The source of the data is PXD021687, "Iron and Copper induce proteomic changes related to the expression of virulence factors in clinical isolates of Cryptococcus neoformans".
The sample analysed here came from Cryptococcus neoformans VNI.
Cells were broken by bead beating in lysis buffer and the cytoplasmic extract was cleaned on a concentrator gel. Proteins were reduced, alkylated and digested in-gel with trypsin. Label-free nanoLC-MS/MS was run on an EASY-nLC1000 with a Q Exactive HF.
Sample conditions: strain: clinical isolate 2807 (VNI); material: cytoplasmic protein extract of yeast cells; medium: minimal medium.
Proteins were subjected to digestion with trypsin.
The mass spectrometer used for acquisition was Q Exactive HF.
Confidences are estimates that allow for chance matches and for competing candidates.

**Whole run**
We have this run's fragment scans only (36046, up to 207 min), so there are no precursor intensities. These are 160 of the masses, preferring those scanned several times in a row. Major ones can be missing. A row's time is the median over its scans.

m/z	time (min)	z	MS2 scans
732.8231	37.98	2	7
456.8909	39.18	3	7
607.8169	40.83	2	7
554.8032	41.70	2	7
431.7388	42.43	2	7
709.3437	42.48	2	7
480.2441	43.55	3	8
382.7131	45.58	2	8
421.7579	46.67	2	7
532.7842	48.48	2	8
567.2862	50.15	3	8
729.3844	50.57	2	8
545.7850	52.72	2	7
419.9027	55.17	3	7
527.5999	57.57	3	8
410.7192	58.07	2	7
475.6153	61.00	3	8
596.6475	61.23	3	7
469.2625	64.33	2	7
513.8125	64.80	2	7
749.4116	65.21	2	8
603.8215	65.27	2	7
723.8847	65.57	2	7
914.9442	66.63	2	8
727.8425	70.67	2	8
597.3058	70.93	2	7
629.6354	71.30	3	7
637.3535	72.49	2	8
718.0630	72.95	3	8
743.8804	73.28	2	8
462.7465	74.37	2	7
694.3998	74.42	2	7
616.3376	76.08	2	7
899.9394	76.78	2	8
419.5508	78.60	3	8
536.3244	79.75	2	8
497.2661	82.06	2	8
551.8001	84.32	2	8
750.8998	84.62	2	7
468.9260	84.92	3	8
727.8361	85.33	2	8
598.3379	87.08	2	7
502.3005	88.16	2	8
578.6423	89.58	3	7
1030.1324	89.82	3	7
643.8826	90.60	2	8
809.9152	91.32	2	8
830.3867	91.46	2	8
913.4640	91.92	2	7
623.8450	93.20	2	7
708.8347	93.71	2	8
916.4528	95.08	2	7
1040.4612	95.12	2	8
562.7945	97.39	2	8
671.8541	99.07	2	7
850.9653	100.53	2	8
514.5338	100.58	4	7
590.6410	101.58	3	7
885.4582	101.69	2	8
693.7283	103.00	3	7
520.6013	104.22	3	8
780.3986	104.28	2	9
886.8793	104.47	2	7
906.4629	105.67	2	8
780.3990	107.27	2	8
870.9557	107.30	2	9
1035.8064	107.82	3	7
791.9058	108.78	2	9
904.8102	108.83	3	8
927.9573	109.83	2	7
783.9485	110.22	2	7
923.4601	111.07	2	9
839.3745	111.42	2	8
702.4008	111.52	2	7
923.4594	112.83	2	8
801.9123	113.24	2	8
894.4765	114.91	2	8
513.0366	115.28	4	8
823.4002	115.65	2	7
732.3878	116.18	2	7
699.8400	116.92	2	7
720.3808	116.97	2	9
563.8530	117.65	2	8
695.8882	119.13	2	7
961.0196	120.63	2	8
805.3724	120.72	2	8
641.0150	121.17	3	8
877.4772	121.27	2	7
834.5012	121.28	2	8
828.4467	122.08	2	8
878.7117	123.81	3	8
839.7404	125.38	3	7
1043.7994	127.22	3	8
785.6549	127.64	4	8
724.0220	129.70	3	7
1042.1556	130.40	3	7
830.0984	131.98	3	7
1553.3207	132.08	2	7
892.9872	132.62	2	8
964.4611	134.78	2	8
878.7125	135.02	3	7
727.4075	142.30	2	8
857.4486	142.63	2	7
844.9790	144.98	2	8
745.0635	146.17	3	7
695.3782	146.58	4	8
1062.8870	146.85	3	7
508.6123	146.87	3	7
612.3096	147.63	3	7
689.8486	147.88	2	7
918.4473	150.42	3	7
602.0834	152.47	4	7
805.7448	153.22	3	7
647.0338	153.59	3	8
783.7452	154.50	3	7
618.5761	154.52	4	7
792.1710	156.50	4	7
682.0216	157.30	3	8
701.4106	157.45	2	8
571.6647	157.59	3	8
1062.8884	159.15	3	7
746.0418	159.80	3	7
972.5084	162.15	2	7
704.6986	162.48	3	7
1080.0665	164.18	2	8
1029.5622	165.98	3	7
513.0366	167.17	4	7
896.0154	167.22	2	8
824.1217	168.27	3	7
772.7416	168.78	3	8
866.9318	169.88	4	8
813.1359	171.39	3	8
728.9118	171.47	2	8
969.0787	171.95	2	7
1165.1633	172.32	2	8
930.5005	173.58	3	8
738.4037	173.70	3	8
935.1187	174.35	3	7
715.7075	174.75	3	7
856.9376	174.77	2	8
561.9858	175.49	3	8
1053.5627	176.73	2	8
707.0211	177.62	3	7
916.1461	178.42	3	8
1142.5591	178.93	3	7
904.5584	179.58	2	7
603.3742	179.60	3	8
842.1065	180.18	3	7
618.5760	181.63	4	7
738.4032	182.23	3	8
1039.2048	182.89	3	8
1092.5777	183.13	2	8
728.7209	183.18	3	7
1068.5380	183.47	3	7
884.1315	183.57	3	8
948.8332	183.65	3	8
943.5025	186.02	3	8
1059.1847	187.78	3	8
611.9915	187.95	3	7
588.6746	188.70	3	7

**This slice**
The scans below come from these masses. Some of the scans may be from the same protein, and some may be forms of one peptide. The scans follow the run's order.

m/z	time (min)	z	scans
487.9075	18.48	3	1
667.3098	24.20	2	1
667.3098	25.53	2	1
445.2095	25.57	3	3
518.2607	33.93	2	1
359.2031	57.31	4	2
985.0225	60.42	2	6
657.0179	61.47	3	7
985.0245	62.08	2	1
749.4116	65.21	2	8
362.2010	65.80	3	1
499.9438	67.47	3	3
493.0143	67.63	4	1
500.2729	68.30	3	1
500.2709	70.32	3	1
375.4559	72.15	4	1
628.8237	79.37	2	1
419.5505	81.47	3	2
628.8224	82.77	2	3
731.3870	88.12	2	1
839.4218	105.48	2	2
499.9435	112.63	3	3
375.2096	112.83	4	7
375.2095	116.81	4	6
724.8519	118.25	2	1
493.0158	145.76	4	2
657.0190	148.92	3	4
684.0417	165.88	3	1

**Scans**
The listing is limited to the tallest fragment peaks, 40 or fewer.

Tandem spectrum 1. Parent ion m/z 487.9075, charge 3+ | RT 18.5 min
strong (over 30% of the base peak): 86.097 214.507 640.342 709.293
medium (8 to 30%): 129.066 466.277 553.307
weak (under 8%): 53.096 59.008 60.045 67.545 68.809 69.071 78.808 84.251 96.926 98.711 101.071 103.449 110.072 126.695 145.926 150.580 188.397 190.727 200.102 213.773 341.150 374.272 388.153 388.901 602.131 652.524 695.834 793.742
Ion assignments:
- 466.28: y3
- 553.31: y4
- 640.34: y5
- 695.83: y13++
- 129.07: b2
- 200.10: b3
- 709.29: b8
- 101.07: a2
- 60.05: Imm-S
- 86.10: Imm-L/I
- 110.07: Imm-H
ID: AGAEHDGAISSYRK
How sure: secure, 99%
From: Glucose-methanol-choline oxidoreductase (CNAG_05258, J9VS38)

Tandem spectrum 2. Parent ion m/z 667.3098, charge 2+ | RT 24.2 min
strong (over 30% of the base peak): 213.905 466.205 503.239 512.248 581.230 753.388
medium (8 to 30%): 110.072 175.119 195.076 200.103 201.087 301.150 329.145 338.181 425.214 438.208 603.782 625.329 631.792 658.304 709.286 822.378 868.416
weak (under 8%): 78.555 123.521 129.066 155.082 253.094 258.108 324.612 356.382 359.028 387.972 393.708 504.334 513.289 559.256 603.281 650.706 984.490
Against scan 1, the neutral mass is about 128.10 Da lighter. Recurring here: that scan's b2, b3 and b8. Moved by the same mass, divided by the ion's charge: that scan's y3 to 338.18 (y2 here), y4 to 425.21 (y3 here), y5 to 512.25 (y4 here), y13++ to 631.79 (y12++ here).
Ion assignments:
- 175.12: y1
- 338.18: y2
- 425.21: y3
- 512.25: y4
- 625.33: y5
- 753.39: y7
- 868.42: y8
- 503.24: y9++
- 603.28: y11++
- 631.79: y12++
- 129.07: b2
- 200.10: b3
- 329.15: b4
- 466.21: b5
- 581.23: b6
- 709.29: b8
- 822.38: b9
- 301.15: a4
- 438.21: a5
- 658.30: p-H2O++
- 201.09: AE internal
- 253.09: HD internal
- 258.11: GAE internal
- 110.07: Imm-H
- 603.78: y11++ M+1
ID: AGAEHDGAISSYR
How sure: secure, 99%
From: Glucose-methanol-choline oxidoreductase (CNAG_05258, J9VS38)

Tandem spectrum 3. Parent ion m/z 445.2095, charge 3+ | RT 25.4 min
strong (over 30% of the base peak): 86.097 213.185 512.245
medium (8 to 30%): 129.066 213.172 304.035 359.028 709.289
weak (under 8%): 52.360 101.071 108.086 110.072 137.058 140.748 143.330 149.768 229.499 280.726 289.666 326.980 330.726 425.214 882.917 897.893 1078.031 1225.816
Same neutral mass as scan 2, in a different charge state. Recurring here: scan 2's b2, b8, y3 and y4.
Ion assignments:
- 425.21: y3
- 512.25: y4
- 129.07: b2
- 709.29: b8
- 101.07: a2
- 86.10: Imm-L/I
- 110.07: Imm-H
ID: AGAEHDGAISSYR
How sure: probable, 90%
From: Glucose-methanol-choline oxidoreductase (CNAG_05258, J9VS38)

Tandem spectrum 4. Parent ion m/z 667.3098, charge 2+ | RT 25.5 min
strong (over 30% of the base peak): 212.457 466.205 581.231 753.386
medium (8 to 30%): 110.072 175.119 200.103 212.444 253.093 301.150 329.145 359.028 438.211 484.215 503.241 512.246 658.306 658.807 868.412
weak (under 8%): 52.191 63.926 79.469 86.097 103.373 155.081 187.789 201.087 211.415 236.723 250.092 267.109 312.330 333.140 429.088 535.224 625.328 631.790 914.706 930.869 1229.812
Same precursor as scan 2. Shared peaks include scan 2's b6, y1, y4, y5, y7, y8, y9++ and y12++.
Ion assignments:
- 175.12: y1
- 512.25: y4
- 625.33: y5
- 753.39: y7
- 868.41: y8
- 503.24: y9++
- 631.79: y12++
- 200.10: b3
- 329.15: b4
- 466.21: b5
- 581.23: b6
- 301.15: a4
- 438.21: a5
- 658.31: p-H2O++
- 201.09: AE internal
- 253.09: HD internal
- 267.11: EH internal
- 86.10: Imm-L/I
- 110.07: Imm-H
- 658.81: p-H2O++ M+1
ID: AGAEHDGAISSYR
How sure: secure, 99%
From: Glucose-methanol-choline oxidoreductase (CNAG_05258, J9VS38)

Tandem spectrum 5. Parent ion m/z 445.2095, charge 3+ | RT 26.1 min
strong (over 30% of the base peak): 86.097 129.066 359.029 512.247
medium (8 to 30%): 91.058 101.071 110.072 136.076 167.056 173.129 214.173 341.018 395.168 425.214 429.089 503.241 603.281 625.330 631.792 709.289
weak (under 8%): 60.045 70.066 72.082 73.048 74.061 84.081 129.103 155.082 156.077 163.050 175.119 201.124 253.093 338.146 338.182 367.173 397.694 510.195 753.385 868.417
The same precursor as scan 3. Shared peaks include scan 3's b2, b8, y3 and y4.
Ion assignments:
- 175.12: y1
- 338.18: y2
- 425.21: y3
- 512.25: y4
- 625.33: y5
- 753.39: y7
- 868.42: y8
- 503.24: y9++
- 603.28: y11++
- 631.79: y12++
- 129.07: b2
- 709.29: b8
- 101.07: a2
- 173.13: IS-CO internal
- 201.12: IS internal
- 253.09: HD internal
- 338.15: AEH internal
- 395.17: GAEH internal
- 60.05: Imm-S
- 86.10: Imm-L/I
- 110.07: Imm-H
- 136.08: Imm-Y
ID: AGAEHDGAISSYR
How sure: secure, 99%
From: Glucose-methanol-choline oxidoreductase (CNAG_05258, J9VS38)

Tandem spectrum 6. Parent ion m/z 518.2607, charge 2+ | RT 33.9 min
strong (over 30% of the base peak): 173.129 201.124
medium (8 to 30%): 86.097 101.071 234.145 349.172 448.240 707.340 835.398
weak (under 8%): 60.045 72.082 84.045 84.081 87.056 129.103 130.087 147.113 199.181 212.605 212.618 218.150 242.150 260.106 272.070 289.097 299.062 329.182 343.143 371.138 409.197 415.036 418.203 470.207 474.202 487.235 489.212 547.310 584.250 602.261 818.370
Ion assignments:
- 147.11: y1
- 234.15: y2
- 349.17: y3
- 448.24: y4
- 547.31: y5
- 707.34: y6
- 835.40: y7
- 418.20: y7++
- 201.12: b2
- 329.18: b3
- 489.21: b4
- 129.10: y1-H2O
- 130.09: y1-NH3
- 818.37: y7-NH3
- 409.20: y7-H2O++
- 60.05: a1
- 173.13: a2
- 242.15: IQ internal
- 260.11: C(cam)V internal
- 289.10: QC(cam) internal
- 474.20: C(cam)VVD internal
- 487.24: QC(cam)VV internal
- 72.08: Imm-V
- 84.05: Imm-Q-NH3
- 84.08: Imm-K-NH3
- 86.10: Imm-L/I
- 101.07: Imm-Q
ID: SIQC(cam)VVDSK
How sure: secure, 99%
From: Glucose-methanol-choline oxidoreductase (CNAG_05258, J9VS38)

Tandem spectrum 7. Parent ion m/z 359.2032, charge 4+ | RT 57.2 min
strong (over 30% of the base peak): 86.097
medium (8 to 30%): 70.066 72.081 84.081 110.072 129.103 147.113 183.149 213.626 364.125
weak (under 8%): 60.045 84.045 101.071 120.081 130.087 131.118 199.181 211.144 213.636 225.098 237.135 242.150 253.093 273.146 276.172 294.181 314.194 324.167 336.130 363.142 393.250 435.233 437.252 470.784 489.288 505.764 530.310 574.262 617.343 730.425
Ion assignments:
- 147.11: y1
- 294.18: y2
- 393.25: y3
- 530.31: y4
- 617.34: y5
- 730.43: y6
- 470.78: y8++
- 314.19: y8+++
- 242.15: b2
- 129.10: y1-H2O
- 130.09: y1-NH3
- 276.17: y2-H2O
- 574.26: b5-NH3
- 183.15: PI-CO internal
- 211.14: PI internal
- 225.10: SH internal
- 237.14: HV internal
- 253.09: DH internal
- 324.17: SHV internal
- 437.25: LSHV internal
- 60.05: Imm-S
- 70.07: Imm-P
- 72.08: Imm-V
- 84.05: Imm-Q-NH3
- 84.08: Imm-K-NH3
- 86.10: Imm-L/I
- 101.07: Imm-Q
- 110.07: Imm-H
- 120.08: Imm-F
ID: LQDHPILSHVFK
How sure: secure, 99%
From: Glucose-methanol-choline oxidoreductase (CNAG_05258, J9VS38)

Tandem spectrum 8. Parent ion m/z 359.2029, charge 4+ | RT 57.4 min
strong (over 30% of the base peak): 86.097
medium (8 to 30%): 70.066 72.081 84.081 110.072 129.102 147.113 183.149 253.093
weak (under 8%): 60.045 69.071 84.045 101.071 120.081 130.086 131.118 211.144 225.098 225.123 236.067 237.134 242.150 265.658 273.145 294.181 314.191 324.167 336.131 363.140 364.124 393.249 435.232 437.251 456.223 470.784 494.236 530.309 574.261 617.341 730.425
The same precursor as scan 7 and at about the same time. Recurring here: that scan's y1, y2, y3, y4, y5, y6, y8++ and y8+++.
Ion assignments:
- 147.11: y1
- 294.18: y2
- 393.25: y3
- 530.31: y4
- 265.66: y4++
- 617.34: y5
- 730.43: y6
- 470.78: y8++
- 314.19: y8+++
- 242.15: b2
- 494.24: b4
- 129.10: y1-H2O
- 130.09: y1-NH3
- 225.12: b2-NH3
- 574.26: b5-NH3
- 183.15: PI-CO internal
- 211.14: PI internal
- 225.10: SH internal
- 237.13: HV internal
- 253.09: DH internal
- 324.17: SHV internal
- 437.25: LSHV internal
- 60.05: Imm-S
- 70.07: Imm-P
- 72.08: Imm-V
- 84.05: Imm-Q-NH3
- 84.08: Imm-K-NH3
- 86.10: Imm-L/I
- 101.07: Imm-Q
- 110.07: Imm-H
- 120.08: Imm-F
ID: LQDHPILSHVFK
How sure: secure, 99%
From: Glucose-methanol-choline oxidoreductase (CNAG_05258, J9VS38)

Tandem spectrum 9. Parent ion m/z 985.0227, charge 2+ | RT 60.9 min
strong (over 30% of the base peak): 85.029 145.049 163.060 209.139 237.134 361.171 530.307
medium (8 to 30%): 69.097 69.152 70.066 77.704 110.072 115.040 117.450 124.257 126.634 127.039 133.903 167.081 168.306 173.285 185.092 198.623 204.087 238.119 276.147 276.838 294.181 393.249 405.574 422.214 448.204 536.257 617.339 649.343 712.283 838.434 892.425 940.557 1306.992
Relative to scan 7, this peptide measures about 535.25 Da heavier. The peaks in common include that scan's y2, y3, y4 and y5.
Ion assignments:
- 294.18: y2
- 393.25: y3
- 530.31: y4
- 617.34: y5
- 940.56: y8
- 237.13: b2
- 422.21: b4
- 536.26: b5
- 649.34: b6
- 892.43: b8
- 838.43: b15++
- 276.15: b3-H2O
- 209.14: a2
- 70.07: Imm-P
- 110.07: Imm-H
ID: HVGQNLQDHPILSHVFK
How sure: secure, 99%
From: Glucose-methanol-choline oxidoreductase (CNAG_05258, J9VS38)

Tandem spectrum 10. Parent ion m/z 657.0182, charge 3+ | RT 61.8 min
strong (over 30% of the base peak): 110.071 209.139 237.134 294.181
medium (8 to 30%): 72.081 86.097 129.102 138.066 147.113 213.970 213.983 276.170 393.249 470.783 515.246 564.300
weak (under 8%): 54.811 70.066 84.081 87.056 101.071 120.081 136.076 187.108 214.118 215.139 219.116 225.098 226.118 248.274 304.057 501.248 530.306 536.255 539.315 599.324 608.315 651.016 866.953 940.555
The same neutral mass as scan 9, at another charge. Recurring here: scan 9's b2, b5, y2, y3, y4 and y8.
Ion assignments:
- 147.11: y1
- 294.18: y2
- 393.25: y3
- 530.31: y4
- 940.56: y8
- 470.78: y8++
- 539.32: y9++
- 866.95: y15++
- 237.13: b2
- 536.26: b5
- 515.25: b9++
- 129.10: y1-H2O
- 276.17: y2-H2O
- 599.32: y5-H2O
- 209.14: a2
- 651.02: p-H2O+++
- 225.10: SH internal
- 70.07: Imm-P
- 72.08: Imm-V
- 84.08: Imm-K-NH3
- 86.10: Imm-L/I
- 87.06: Imm-N
- 101.07: Imm-Q
- 110.07: Imm-H
- 120.08: Imm-F
ID: HVGQNLQDHPILSHVFK
How sure: secure, 99%
From: Glucose-methanol-choline oxidoreductase (CNAG_05258, J9VS38)

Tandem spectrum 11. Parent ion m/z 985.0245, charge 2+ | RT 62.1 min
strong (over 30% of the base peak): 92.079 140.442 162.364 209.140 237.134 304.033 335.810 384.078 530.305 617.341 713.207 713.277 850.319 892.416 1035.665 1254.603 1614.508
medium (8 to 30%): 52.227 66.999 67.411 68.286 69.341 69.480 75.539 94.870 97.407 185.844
The same precursor as scan 9. Recurring here: that scan's b2, b8, y4 and y5.
Ion assignments:
- 530.31: y4
- 617.34: y5
- 237.13: b2
- 892.42: b8
- 209.14: a2
ID: HVGQNLQDHPILSHVFK
How sure: probable, 90%
From: Glucose-methanol-choline oxidoreductase (CNAG_05258, J9VS38)

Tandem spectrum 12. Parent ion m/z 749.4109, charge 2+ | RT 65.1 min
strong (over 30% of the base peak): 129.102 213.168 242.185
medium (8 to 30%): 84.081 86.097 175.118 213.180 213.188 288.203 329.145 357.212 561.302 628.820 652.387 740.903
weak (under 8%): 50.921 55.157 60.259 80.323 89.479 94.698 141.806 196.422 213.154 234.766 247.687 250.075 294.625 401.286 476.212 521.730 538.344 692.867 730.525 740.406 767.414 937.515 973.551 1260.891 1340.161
Ion assignments:
- 175.12: y1
- 288.20: y2
- 401.29: y3
- 538.34: y4
- 652.39: y5
- 767.41: y6
- 937.52: y8
- 628.82: y11++
- 692.87: y12++
- 242.19: b2
- 357.21: b3
- 561.30: b5
- 740.41: p-H2O++
- 740.90: p-NH3++
- 84.08: Imm-K-NH3
- 86.10: Imm-L/I
ID: IKDGFGLDNHLLR
How sure: secure, 99%
From: Glucose-methanol-choline oxidoreductase (CNAG_05258, J9VS38)

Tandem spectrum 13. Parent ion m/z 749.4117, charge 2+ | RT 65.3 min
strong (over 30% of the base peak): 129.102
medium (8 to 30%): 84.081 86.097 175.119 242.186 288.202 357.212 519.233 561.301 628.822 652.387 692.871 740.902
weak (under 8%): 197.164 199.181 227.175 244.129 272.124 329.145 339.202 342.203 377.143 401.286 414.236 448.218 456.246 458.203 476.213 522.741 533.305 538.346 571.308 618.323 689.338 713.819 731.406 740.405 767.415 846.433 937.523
Same precursor as scan 12 and at about the same time. The peaks in common include scan 12's y2, y3, y4, y5, y6, y8, y11++ and y12++.
Ion assignments:
- 175.12: y1
- 288.20: y2
- 401.29: y3
- 538.35: y4
- 652.39: y5
- 767.42: y6
- 937.52: y8
- 571.31: y10++
- 628.82: y11++
- 692.87: y12++
- 242.19: b2
- 357.21: b3
- 414.24: b4
- 561.30: b5
- 618.32: b6
- 731.41: b7
- 846.43: b8
- 339.20: b3-H2O
- 533.31: a5
- 740.41: p-H2O++
- 740.90: p-NH3++
- 199.18: LL-CO internal
- 227.18: LL internal
- 244.13: KD internal
- 377.14: DGFG internal
- 448.22: KDGF internal
- 84.08: Imm-K-NH3
- 86.10: Imm-L/I
ID: IKDGFGLDNHLLR
How sure: secure, 99%
From: Glucose-methanol-choline oxidoreductase (CNAG_05258, J9VS38)

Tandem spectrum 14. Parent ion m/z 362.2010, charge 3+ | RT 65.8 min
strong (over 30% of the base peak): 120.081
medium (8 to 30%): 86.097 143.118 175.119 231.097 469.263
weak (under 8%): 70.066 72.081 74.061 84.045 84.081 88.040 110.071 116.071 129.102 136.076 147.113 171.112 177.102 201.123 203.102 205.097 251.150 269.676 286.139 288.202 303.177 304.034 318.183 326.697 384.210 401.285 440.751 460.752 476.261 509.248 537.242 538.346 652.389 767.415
Against scan 12, this peptide measures about 413.23 Da lighter. Recurring here: that scan's y1, y2, y3, y4, y5 and y6.
Ion assignments:
- 175.12: y1
- 288.20: y2
- 401.29: y3
- 538.35: y4
- 269.68: y4++
- 652.39: y5
- 326.70: y5++
- 767.42: y6
- 384.21: y6++
- 440.75: y7++
- 469.26: y8++
- 205.10: b2
- 318.18: b3
- 460.75: y8-NH3++
- 177.10: a2
- 143.12: GL-CO internal
- 171.11: GL internal
- 251.15: HL internal
- 286.14: GLD internal
- 86.10: Imm-L/I
- 88.04: Imm-D
- 110.07: Imm-H
- 120.08: Imm-F
ID: FGLDNHLLR
How sure: secure, 99%
From: Glucose-methanol-choline oxidoreductase (CNAG_05258, J9VS38)

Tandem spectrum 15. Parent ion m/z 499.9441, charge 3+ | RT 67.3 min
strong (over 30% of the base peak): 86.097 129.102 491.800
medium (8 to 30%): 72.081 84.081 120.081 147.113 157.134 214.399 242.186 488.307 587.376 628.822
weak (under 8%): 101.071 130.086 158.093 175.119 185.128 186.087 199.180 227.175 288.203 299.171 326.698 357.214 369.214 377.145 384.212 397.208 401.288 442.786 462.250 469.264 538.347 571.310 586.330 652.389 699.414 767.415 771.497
The same neutral mass as scan 13, in a different charge state, but 2 min later. Recurring here: scan 13's y1, y2, y3, y4, y5, y6, y10++ and y11++.
Ion assignments:
- 175.12: y1
- 288.20: y2
- 401.29: y3
- 538.35: y4
- 652.39: y5
- 326.70: y5++
- 767.42: y6
- 384.21: y6++
- 469.26: y8++
- 571.31: y10++
- 628.82: y11++
- 462.25: y12+++
- 242.19: b2
- 357.21: b3
- 158.09: y1-NH3
- 397.21: b4-NH3
- 377.15: DGFG internal
- 84.08: Imm-K-NH3
- 86.10: Imm-L/I
- 120.08: Imm-F
ID: IKDGFGLDNHLLR
How sure: secure, 98%
From: Glucose-methanol-choline oxidoreductase (CNAG_05258, J9VS38)

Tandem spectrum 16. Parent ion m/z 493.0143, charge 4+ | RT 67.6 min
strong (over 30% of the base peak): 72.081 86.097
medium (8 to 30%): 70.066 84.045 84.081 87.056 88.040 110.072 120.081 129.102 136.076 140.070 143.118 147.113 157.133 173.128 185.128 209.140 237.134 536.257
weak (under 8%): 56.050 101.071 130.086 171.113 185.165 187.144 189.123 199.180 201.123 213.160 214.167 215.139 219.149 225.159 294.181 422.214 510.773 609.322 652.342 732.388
Same neutral mass as scan 9, in a different charge state, but 7 min later. Shared peaks include scan 9's b2, b4, b5 and y2.
Ion assignments:
- 147.11: y1
- 294.18: y2
- 237.13: b2
- 422.21: b4
- 536.26: b5
- 129.10: y1-H2O
- 130.09: y1-NH3
- 652.34: y11-NH3++
- 209.14: a2
- 173.13: LS-CO internal
- 201.12: LS internal
- 70.07: Imm-P
- 72.08: Imm-V
- 84.05: Imm-Q-NH3
- 84.08: Imm-K-NH3
- 86.10: Imm-L/I
- 87.06: Imm-N
- 88.04: Imm-D
- 101.07: Imm-Q
- 110.07: Imm-H
- 120.08: Imm-F
ID: HVGQNLQDHPILSHVFK
How sure: probable, 90%
From: Glucose-methanol-choline oxidoreductase (CNAG_05258, J9VS38)

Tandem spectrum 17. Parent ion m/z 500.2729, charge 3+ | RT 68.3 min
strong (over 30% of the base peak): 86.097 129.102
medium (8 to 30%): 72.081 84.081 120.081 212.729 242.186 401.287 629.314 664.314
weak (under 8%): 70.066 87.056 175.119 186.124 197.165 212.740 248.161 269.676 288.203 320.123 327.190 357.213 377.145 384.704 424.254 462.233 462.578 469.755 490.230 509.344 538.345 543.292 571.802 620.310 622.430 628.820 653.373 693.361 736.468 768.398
Against scan 15, this peptide measures about 0.99 Da heavier. The peaks in common include scan 15's b2, b3, y1, y2, y3 and y4. Moved by the same mass, divided by the ion's charge: that scan's y5 to 653.37, y5++ to 327.19, y6 to 768.40, y6++ to 384.70, y8++ to 469.76.
Ion assignments:
- 175.12: y1
- 288.20: y2
- 401.29: y3
- 538.35: y4
- 269.68: y4++
- 653.37: y5
- 327.19: y5++
- 768.40: y6
- 384.70: y6++
- 469.76: y8++
- 543.29: y9++
- 571.80: y10++
- 629.31: y11++
- 693.36: y12++
- 462.58: y12+++
- 242.19: b2
- 357.21: b3
- 620.31: y11-H2O++
- 320.12: DGF internal
- 377.15: DGFG internal
- 84.08: Imm-K-NH3
- 86.10: Imm-L/I
- 120.08: Imm-F
ID: IKDGFGLDN(deam)HLLR
How sure: secure, 99%
From: Glucose-methanol-choline oxidoreductase (CNAG_05258, J9VS38)

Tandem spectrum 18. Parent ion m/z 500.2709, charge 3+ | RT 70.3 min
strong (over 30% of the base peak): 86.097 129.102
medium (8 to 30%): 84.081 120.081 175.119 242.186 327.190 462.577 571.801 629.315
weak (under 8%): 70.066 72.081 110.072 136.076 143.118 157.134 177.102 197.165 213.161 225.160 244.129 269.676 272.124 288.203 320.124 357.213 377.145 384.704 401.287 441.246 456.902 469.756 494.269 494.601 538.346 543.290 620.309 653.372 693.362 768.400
The same precursor as scan 17, but 2 min later. The peaks in common include that scan's y6, y6++, y8++, y9++, y10++, y11++, y12++ and y12+++.
Ion assignments:
- 175.12: y1
- 288.20: y2
- 401.29: y3
- 538.35: y4
- 269.68: y4++
- 653.37: y5
- 327.19: y5++
- 768.40: y6
- 384.70: y6++
- 441.25: y7++
- 469.76: y8++
- 543.29: y9++
- 571.80: y10++
- 629.32: y11++
- 693.36: y12++
- 462.58: y12+++
- 242.19: b2
- 357.21: b3
- 620.31: y11-H2O++
- 225.16: b2-NH3
- 494.27: p-H2O+++
- 494.60: p-NH3+++
- 244.13: KD internal
- 320.12: DGF internal
- 377.15: DGFG internal
- 84.08: Imm-K-NH3
- 86.10: Imm-L/I
- 110.07: Imm-H
- 120.08: Imm-F
ID: IKDGFGLDN(deam)HLLR
How sure: secure, 99%
From: Glucose-methanol-choline oxidoreductase (CNAG_05258, J9VS38)

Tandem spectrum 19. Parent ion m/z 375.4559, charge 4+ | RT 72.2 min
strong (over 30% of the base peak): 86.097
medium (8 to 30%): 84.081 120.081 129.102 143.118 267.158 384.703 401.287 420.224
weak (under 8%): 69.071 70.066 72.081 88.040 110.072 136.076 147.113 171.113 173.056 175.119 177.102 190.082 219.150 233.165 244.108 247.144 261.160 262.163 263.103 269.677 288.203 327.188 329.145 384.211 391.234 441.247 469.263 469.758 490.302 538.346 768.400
Same neutral mass as scan 17, at another charge, but 4 min later. The peaks in common include scan 17's y2, y3, y4, y4++, y5++, y6, y6++ and y8++.
Ion assignments:
- 175.12: y1
- 288.20: y2
- 401.29: y3
- 538.35: y4
- 269.68: y4++
- 327.19: y5++
- 768.40: y6
- 384.70: y6++
- 441.25: y7++
- 469.76: y8++
- 261.16: y4-NH3++
- 143.12: GL-CO internal
- 171.11: GL internal
- 173.06: DG internal
- 84.08: Imm-K-NH3
- 86.10: Imm-L/I
- 88.04: Imm-D
- 110.07: Imm-H
- 120.08: Imm-F
ID: IKDGFGLDN(deam)HLLR
How sure: secure, 99%
From: Glucose-methanol-choline oxidoreductase (CNAG_05258, J9VS38)

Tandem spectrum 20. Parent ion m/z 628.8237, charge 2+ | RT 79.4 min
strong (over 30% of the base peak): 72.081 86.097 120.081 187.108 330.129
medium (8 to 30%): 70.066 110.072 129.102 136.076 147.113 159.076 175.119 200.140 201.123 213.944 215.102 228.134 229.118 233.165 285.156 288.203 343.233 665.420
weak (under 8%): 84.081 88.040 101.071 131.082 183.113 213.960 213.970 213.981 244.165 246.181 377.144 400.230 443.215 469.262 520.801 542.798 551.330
Against scan 14, the neutral mass is about 172.05 Da heavier. Shared peaks include that scan's y1, y2 and y8++. Shifted by that mass: that scan's b2 to 377.14 (b4 here).
Ion assignments:
- 175.12: y1
- 288.20: y2
- 469.26: y8++
- 542.80: y9++
- 377.14: b4
- 88.04: a1
- 86.10: Imm-L/I
- 110.07: Imm-H
- 120.08: Imm-F
ID: DGFGLDNHLLR
How sure: secure, 99%
From: Glucose-methanol-choline oxidoreductase (CNAG_05258, J9VS38)
Probable second peptide in the scan: DVDLFLAHPVK, charge 2, m/z 627.35; its peaks: y1 147.11, b2 215.10, y2 246.18, b3 330.13, y3 343.23, b4 443.22, y5 551.33

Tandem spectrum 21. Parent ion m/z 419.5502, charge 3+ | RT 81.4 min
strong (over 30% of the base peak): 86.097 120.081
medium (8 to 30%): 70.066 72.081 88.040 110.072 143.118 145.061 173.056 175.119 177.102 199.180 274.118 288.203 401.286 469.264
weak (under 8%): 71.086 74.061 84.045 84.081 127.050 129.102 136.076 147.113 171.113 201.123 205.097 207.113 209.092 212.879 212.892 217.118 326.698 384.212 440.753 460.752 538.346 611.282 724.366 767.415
The same neutral mass as scan 20, at another charge, but 2 min later. Recurring here: scan 20's y1, y2 and y8++.
Ion assignments:
- 175.12: y1
- 288.20: y2
- 401.29: y3
- 538.35: y4
- 326.70: y5++
- 767.42: y6
- 384.21: y6++
- 440.75: y7++
- 469.26: y8++
- 173.06: b2
- 460.75: y8-NH3++
- 88.04: a1
- 145.06: a2
- 143.12: GL-CO internal
- 171.11: GL internal
- 177.10: GF-CO internal
- 205.10: GF internal
- 86.10: Imm-L/I
- 110.07: Imm-H
- 120.08: Imm-F
ID: DGFGLDNHLLR
How sure: secure, 99%
From: Glucose-methanol-choline oxidoreductase (CNAG_05258, J9VS38)

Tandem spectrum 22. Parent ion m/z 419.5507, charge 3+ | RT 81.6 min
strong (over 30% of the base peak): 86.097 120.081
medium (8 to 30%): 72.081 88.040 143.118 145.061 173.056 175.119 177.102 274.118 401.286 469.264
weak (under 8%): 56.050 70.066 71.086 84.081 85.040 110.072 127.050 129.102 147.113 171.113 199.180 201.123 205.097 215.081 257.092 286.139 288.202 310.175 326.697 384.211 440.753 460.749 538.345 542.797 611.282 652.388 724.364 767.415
The same precursor as scan 21 and at about the same time. The peaks in common include that scan's y2, y3, y4, y5++, y6, y6++, y7++ and y8++.
Ion assignments:
- 175.12: y1
- 288.20: y2
- 401.29: y3
- 538.35: y4
- 652.39: y5
- 326.70: y5++
- 767.42: y6
- 384.21: y6++
- 440.75: y7++
- 469.26: y8++
- 542.80: y9++
- 173.06: b2
- 460.75: y8-NH3++
- 88.04: a1
- 145.06: a2
- 143.12: GL-CO internal
- 171.11: GL internal
- 177.10: GF-CO internal
- 205.10: GF internal
- 286.14: GLD internal
- 86.10: Imm-L/I
- 110.07: Imm-H
- 120.08: Imm-F
ID: DGFGLDNHLLR
How sure: secure, 99%
From: Glucose-methanol-choline oxidoreductase (CNAG_05258, J9VS38)

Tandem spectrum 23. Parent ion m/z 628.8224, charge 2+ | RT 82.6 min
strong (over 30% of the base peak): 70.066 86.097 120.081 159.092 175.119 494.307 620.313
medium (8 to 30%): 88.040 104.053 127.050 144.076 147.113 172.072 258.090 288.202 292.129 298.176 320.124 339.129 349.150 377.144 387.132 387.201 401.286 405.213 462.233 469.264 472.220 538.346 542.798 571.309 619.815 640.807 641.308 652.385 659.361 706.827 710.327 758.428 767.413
The same neutral mass as scan 22, in a different charge state. The peaks in common include scan 22's y1, y2, y3, y4, y5, y6, y8++ and y9++.
Ion assignments:
- 175.12: y1
- 288.20: y2
- 401.29: y3
- 538.35: y4
- 652.39: y5
- 767.41: y6
- 469.26: y8++
- 542.80: y9++
- 571.31: y10++
- 320.12: b3
- 377.14: b4
- 472.22: b5-H2O
- 88.04: a1
- 292.13: a3
- 349.15: a4
- 619.82: p-H2O++
- 620.31: p-NH3++
- 86.10: Imm-L/I
- 120.08: Imm-F
ID: DGFGLDNHLLR
How sure: secure, 99%
From: Glucose-methanol-choline oxidoreductase (CNAG_05258, J9VS38)

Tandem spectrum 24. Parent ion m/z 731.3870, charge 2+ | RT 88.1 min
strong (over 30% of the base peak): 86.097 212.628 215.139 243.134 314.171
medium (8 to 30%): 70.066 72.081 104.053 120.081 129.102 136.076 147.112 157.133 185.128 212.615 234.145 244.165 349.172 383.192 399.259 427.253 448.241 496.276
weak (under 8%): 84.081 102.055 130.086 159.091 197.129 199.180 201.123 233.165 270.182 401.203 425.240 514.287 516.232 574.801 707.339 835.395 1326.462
Against scan 6, this peptide measures about 426.25 Da heavier. Recurring here: that scan's y1, y2, y3, y4, y6 and y7.
Ion assignments:
- 147.11: y1
- 234.15: y2
- 349.17: y3
- 448.24: y4
- 707.34: y6
- 835.40: y7
- 574.80: y10++
- 243.13: b2
- 314.17: b3
- 427.25: b4
- 514.29: b5
- 129.10: y1-H2O
- 130.09: y1-NH3
- 496.28: b5-H2O
- 215.14: a2
- 399.26: a4
- 157.13: AL-CO internal
- 185.13: AL internal
- 201.12: LS internal
- 401.20: EALS internal
- 72.08: Imm-V
- 84.08: Imm-K-NH3
- 86.10: Imm-L/I
- 102.06: Imm-E
ID: LEALSIQC(cam)VVDSK
How sure: secure, 99%
From: Glucose-methanol-choline oxidoreductase (CNAG_05258, J9VS38)

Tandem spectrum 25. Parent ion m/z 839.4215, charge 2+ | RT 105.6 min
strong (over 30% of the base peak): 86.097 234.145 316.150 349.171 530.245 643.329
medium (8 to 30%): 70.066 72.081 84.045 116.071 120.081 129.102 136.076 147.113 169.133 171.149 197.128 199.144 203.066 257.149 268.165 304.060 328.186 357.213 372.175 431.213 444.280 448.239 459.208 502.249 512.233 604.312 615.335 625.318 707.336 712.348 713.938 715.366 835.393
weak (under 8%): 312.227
Compared with scan 24, this peptide measures about 216.07 Da heavier. Shared peaks include scan 24's y1, y2, y3, y4, y6 and y7. Moved by the same mass: that scan's b2 to 459.21 (b4 here), b3 to 530.25 (b5 here), b4 to 643.33 (b6 here).
Ion assignments:
- 147.11: y1
- 234.15: y2
- 349.17: y3
- 448.24: y4
- 707.34: y6
- 835.39: y7
- 203.07: b2
- 316.15: b3
- 459.21: b4
- 530.25: b5
- 643.33: b6
- 129.10: y1-H2O
- 431.21: y4-NH3
- 512.23: b5-H2O
- 625.32: b6-H2O
- 712.35: b7-H2O
- 502.25: a5
- 615.34: a6
- 171.15: VV-CO internal
- 199.14: VV internal
- 257.15: LE(me) internal
- 328.19: LE(me)A internal
- 372.18: DLE(me) internal
- 72.08: Imm-V
- 84.05: Imm-Q-NH3
- 86.10: Imm-L/I
ID: SDLE(me)ALSIQC(cam)VVDSK
How sure: probable, 90%
From: Glucose-methanol-choline oxidoreductase (CNAG_05258, J9VS38)

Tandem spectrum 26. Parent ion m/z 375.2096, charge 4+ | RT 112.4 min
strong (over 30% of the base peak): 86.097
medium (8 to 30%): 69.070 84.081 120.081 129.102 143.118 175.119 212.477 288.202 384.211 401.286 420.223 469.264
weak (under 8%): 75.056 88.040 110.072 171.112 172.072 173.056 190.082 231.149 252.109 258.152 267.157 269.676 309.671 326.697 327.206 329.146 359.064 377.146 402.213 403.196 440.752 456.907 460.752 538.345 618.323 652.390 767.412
Same neutral mass as scan 13, at another charge, but 47 min later. Shared peaks include that scan's b6, y1, y2, y3, y4, y5 and y6.
Ion assignments:
- 175.12: y1
- 288.20: y2
- 401.29: y3
- 538.35: y4
- 269.68: y4++
- 652.39: y5
- 326.70: y5++
- 767.41: y6
- 384.21: y6++
- 440.75: y7++
- 469.26: y8++
- 618.32: b6
- 460.75: y8-NH3++
- 143.12: GL-CO internal
- 171.11: GL internal
- 173.06: DG internal
- 252.11: NH internal
- 377.15: DGFG internal
- 84.08: Imm-K-NH3
- 86.10: Imm-L/I
- 88.04: Imm-D
- 110.07: Imm-H
- 120.08: Imm-F
ID: IKDGFGLDNHLLR
How sure: secure, 99%
From: Glucose-methanol-choline oxidoreductase (CNAG_05258, J9VS38)

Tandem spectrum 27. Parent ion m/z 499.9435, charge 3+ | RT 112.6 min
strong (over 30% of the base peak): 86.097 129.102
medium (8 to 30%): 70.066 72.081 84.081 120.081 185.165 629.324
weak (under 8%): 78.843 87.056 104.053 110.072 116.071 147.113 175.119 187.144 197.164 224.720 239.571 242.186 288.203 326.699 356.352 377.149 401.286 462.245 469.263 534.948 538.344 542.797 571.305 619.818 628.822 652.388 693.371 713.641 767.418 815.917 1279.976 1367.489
The same neutral mass as scan 13, at another charge, but 47 min later. Shared peaks include that scan's y1, y2, y3, y4, y5, y6, y10++ and y11++.
Ion assignments:
- 175.12: y1
- 288.20: y2
- 401.29: y3
- 538.34: y4
- 652.39: y5
- 326.70: y5++
- 767.42: y6
- 469.26: y8++
- 542.80: y9++
- 571.31: y10++
- 628.82: y11++
- 462.25: y12+++
- 242.19: b2
- 619.82: y11-H2O++
- 84.08: Imm-K-NH3
- 86.10: Imm-L/I
- 87.06: Imm-N
- 110.07: Imm-H
- 120.08: Imm-F
ID: IKDGFGLDNHLLR
How sure: secure, 99%
From: Glucose-methanol-choline oxidoreductase (CNAG_05258, J9VS38)

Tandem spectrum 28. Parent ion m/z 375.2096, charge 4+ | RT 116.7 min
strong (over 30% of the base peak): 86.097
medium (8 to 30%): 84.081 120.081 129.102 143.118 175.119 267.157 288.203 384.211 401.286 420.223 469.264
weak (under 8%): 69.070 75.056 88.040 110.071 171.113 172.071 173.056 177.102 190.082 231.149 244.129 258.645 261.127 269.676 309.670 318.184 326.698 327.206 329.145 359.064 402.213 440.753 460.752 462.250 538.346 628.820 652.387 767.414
Same precursor as scan 26, but 4 min later. Recurring here: scan 26's y4, y4++, y5, y5++, y6, y6++, y7++ and y8++.
Ion assignments:
- 175.12: y1
- 288.20: y2
- 401.29: y3
- 538.35: y4
- 269.68: y4++
- 652.39: y5
- 326.70: y5++
- 767.41: y6
- 384.21: y6++
- 440.75: y7++
- 469.26: y8++
- 628.82: y11++
- 462.25: y12+++
- 318.18: y5-NH3++
- 460.75: y8-NH3++
- 143.12: GL-CO internal
- 171.11: GL internal
- 173.06: DG internal
- 244.13: KD internal
- 84.08: Imm-K-NH3
- 86.10: Imm-L/I
- 88.04: Imm-D
- 110.07: Imm-H
- 120.08: Imm-F
ID: IKDGFGLDNHLLR
How sure: secure, 99%
From: Glucose-methanol-choline oxidoreductase (CNAG_05258, J9VS38)

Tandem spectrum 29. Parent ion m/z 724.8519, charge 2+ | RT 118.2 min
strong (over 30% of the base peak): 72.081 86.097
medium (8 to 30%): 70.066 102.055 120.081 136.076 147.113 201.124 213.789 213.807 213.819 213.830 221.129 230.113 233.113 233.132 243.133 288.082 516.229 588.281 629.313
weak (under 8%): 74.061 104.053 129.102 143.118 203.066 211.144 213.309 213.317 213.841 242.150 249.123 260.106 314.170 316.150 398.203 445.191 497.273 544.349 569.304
Ion assignments:
- 233.11: y2
- 203.07: b2
- 316.15: b3
- 445.19: b4
- 516.23: b5
- 629.31: b6
- 314.17: y3-H2O
- 201.12: LS internal
- 242.15: IQ internal
- 243.13: LE internal
- 260.11: C(cam)V internal
- 72.08: Imm-V
- 86.10: Imm-L/I
- 102.06: Imm-E
ID: SDLEALSIQC(cam)VVD
How sure: secure, 99%
From: Glucose-methanol-choline oxidoreductase (CNAG_05258, J9VS38)

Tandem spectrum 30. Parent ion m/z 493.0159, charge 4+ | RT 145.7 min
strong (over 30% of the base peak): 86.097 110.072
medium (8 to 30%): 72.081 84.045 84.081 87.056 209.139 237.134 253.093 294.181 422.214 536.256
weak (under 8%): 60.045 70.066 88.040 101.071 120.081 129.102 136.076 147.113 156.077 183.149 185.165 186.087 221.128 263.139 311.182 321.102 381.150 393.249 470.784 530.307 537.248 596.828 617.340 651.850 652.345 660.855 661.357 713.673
Same neutral mass as scan 11, at another charge, but 84 min later. The peaks in common include that scan's b2, y4 and y5.
Ion assignments:
- 147.11: y1
- 294.18: y2
- 393.25: y3
- 530.31: y4
- 617.34: y5
- 470.78: y8++
- 596.83: y10++
- 660.86: y11++
- 237.13: b2
- 422.21: b4
- 536.26: b5
- 129.10: y1-H2O
- 651.85: y11-H2O++
- 652.35: y11-NH3++
- 209.14: a2
- 186.09: GQ internal
- 253.09: DH internal
- 381.15: QDH internal
- 60.05: Imm-S
- 70.07: Imm-P
- 72.08: Imm-V
- 84.05: Imm-Q-NH3
- 84.08: Imm-K-NH3
- 86.10: Imm-L/I
- 87.06: Imm-N
- 88.04: Imm-D
- 101.07: Imm-Q
- 110.07: Imm-H
- 120.08: Imm-F
- 661.36: y11++ M+1
ID: HVGQNLQDHPILSHVFK
How sure: secure, 99%
From: Glucose-methanol-choline oxidoreductase (CNAG_05258, J9VS38)

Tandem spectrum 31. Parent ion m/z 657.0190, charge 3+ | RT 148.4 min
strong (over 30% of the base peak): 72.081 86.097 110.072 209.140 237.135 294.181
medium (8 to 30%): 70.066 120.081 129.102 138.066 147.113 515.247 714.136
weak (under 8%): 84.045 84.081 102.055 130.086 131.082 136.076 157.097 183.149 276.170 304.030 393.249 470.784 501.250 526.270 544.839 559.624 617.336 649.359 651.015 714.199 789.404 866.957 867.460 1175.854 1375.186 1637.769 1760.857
Same neutral mass as scan 30, in a different charge state, but 3 min later. Recurring here: that scan's b2, y1, y2, y3, y5 and y8++.
Ion assignments:
- 147.11: y1
- 294.18: y2
- 393.25: y3
- 617.34: y5
- 470.78: y8++
- 866.96: y15++
- 237.14: b2
- 515.25: b9++
- 129.10: y1-H2O
- 130.09: y1-NH3
- 276.17: y2-H2O
- 209.14: a2
- 651.02: p-H2O+++
- 157.10: VG internal
- 70.07: Imm-P
- 72.08: Imm-V
- 84.05: Imm-Q-NH3
- 84.08: Imm-K-NH3
- 86.10: Imm-L/I
- 110.07: Imm-H
- 120.08: Imm-F
- 867.46: y15++ M+1
ID: HVGQNLQDHPILSHVFK
How sure: probable, 90%
From: Glucose-methanol-choline oxidoreductase (CNAG_05258, J9VS38)

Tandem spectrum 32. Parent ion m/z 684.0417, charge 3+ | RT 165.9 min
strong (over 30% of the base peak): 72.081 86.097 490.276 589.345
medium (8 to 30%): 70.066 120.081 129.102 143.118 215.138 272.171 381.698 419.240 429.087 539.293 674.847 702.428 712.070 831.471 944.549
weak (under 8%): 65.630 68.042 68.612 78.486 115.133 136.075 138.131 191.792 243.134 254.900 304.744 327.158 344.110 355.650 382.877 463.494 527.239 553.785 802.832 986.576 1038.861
Ion assignments:
- 272.17: y2
- 419.24: y3
- 490.28: y4
- 589.35: y5
- 702.43: y6
- 831.47: y7
- 944.55: y8
- 381.70: b7++
- 553.79: b11++
- 674.85: b13++
- 215.14: LE-CO internal
- 243.13: LE internal
- 70.07: Imm-P
- 72.08: Imm-V
- 86.10: Imm-L/I
- 120.08: Imm-F
ID: KNHN(deam)GPLSSGLLELVAFPR
How sure: favoured, 75%
Other candidates: KN(deam)HNGPLSSGLLELVAFPR (outside chance, 15%)
From: Glucose-methanol-choline oxidoreductase (CNAG_05258, J9VS38)

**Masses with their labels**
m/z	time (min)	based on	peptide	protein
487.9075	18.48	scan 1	AGAEHDGAISSYRK	Glucose-methanol-choline oxidoreductase (J9VS38)
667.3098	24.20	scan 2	AGAEHDGAISSYR	Glucose-methanol-choline oxidoreductase (J9VS38)
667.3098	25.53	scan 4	AGAEHDGAISSYR	Glucose-methanol-choline oxidoreductase (J9VS38)
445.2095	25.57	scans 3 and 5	AGAEHDGAISSYR	Glucose-methanol-choline oxidoreductase (J9VS38)
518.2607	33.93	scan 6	SIQC(cam)VVDSK	Glucose-methanol-choline oxidoreductase (J9VS38)
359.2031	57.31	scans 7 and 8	LQDHPILSHVFK	Glucose-methanol-choline oxidoreductase (J9VS38)
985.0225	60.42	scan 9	HVGQNLQDHPILSHVFK	Glucose-methanol-choline oxidoreductase (J9VS38)
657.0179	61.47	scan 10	HVGQNLQDHPILSHVFK	Glucose-methanol-choline oxidoreductase (J9VS38)
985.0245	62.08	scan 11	HVGQNLQDHPILSHVFK	Glucose-methanol-choline oxidoreductase (J9VS38)
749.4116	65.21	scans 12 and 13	IKDGFGLDNHLLR	Glucose-methanol-choline oxidoreductase (J9VS38)
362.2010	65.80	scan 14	FGLDNHLLR	Glucose-methanol-choline oxidoreductase (J9VS38)
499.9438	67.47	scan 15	IKDGFGLDNHLLR	Glucose-methanol-choline oxidoreductase (J9VS38)
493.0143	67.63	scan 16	HVGQNLQDHPILSHVFK	Glucose-methanol-choline oxidoreductase (J9VS38)
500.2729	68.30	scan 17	IKDGFGLDN(deam)HLLR	Glucose-methanol-choline oxidoreductase (J9VS38)
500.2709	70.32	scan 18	IKDGFGLDN(deam)HLLR	Glucose-methanol-choline oxidoreductase (J9VS38)
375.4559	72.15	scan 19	IKDGFGLDN(deam)HLLR	Glucose-methanol-choline oxidoreductase (J9VS38)
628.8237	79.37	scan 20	DGFGLDNHLLR	Glucose-methanol-choline oxidoreductase (J9VS38)
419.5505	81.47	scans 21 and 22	DGFGLDNHLLR	Glucose-methanol-choline oxidoreductase (J9VS38)
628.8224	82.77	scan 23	DGFGLDNHLLR	Glucose-methanol-choline oxidoreductase (J9VS38)
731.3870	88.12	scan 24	LEALSIQC(cam)VVDSK	Glucose-methanol-choline oxidoreductase (J9VS38)
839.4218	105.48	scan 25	SDLE(me)ALSIQC(cam)VVDSK	Glucose-methanol-choline oxidoreductase (J9VS38)
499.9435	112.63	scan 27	IKDGFGLDNHLLR	Glucose-methanol-choline oxidoreductase (J9VS38)
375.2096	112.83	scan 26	IKDGFGLDNHLLR	Glucose-methanol-choline oxidoreductase (J9VS38)
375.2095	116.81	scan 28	IKDGFGLDNHLLR	Glucose-methanol-choline oxidoreductase (J9VS38)
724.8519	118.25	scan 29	SDLEALSIQC(cam)VVD	Glucose-methanol-choline oxidoreductase (J9VS38)
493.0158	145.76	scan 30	HVGQNLQDHPILSHVFK	Glucose-methanol-choline oxidoreductase (J9VS38)
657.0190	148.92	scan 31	HVGQNLQDHPILSHVFK	Glucose-methanol-choline oxidoreductase (J9VS38)
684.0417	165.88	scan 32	KNHN(deam)GPLSSGLLELVAFPR (site uncertain)	Glucose-methanol-choline oxidoreductase (J9VS38)

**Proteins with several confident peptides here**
- Scans 1, 2, 3, 4, 5, 6, 7, 8, 9, 10, 11, 12, 13, 14, 15, 16, 17, 18, 19, 20, 21, 22, 23, 24, 25, 26, 27, 28, 29, 30, 31 and 32: 12 peptides of Glucose-methanol-choline oxidoreductase (CNAG_05258, J9VS38). These scans cover residues 291-367 of its 588 residues.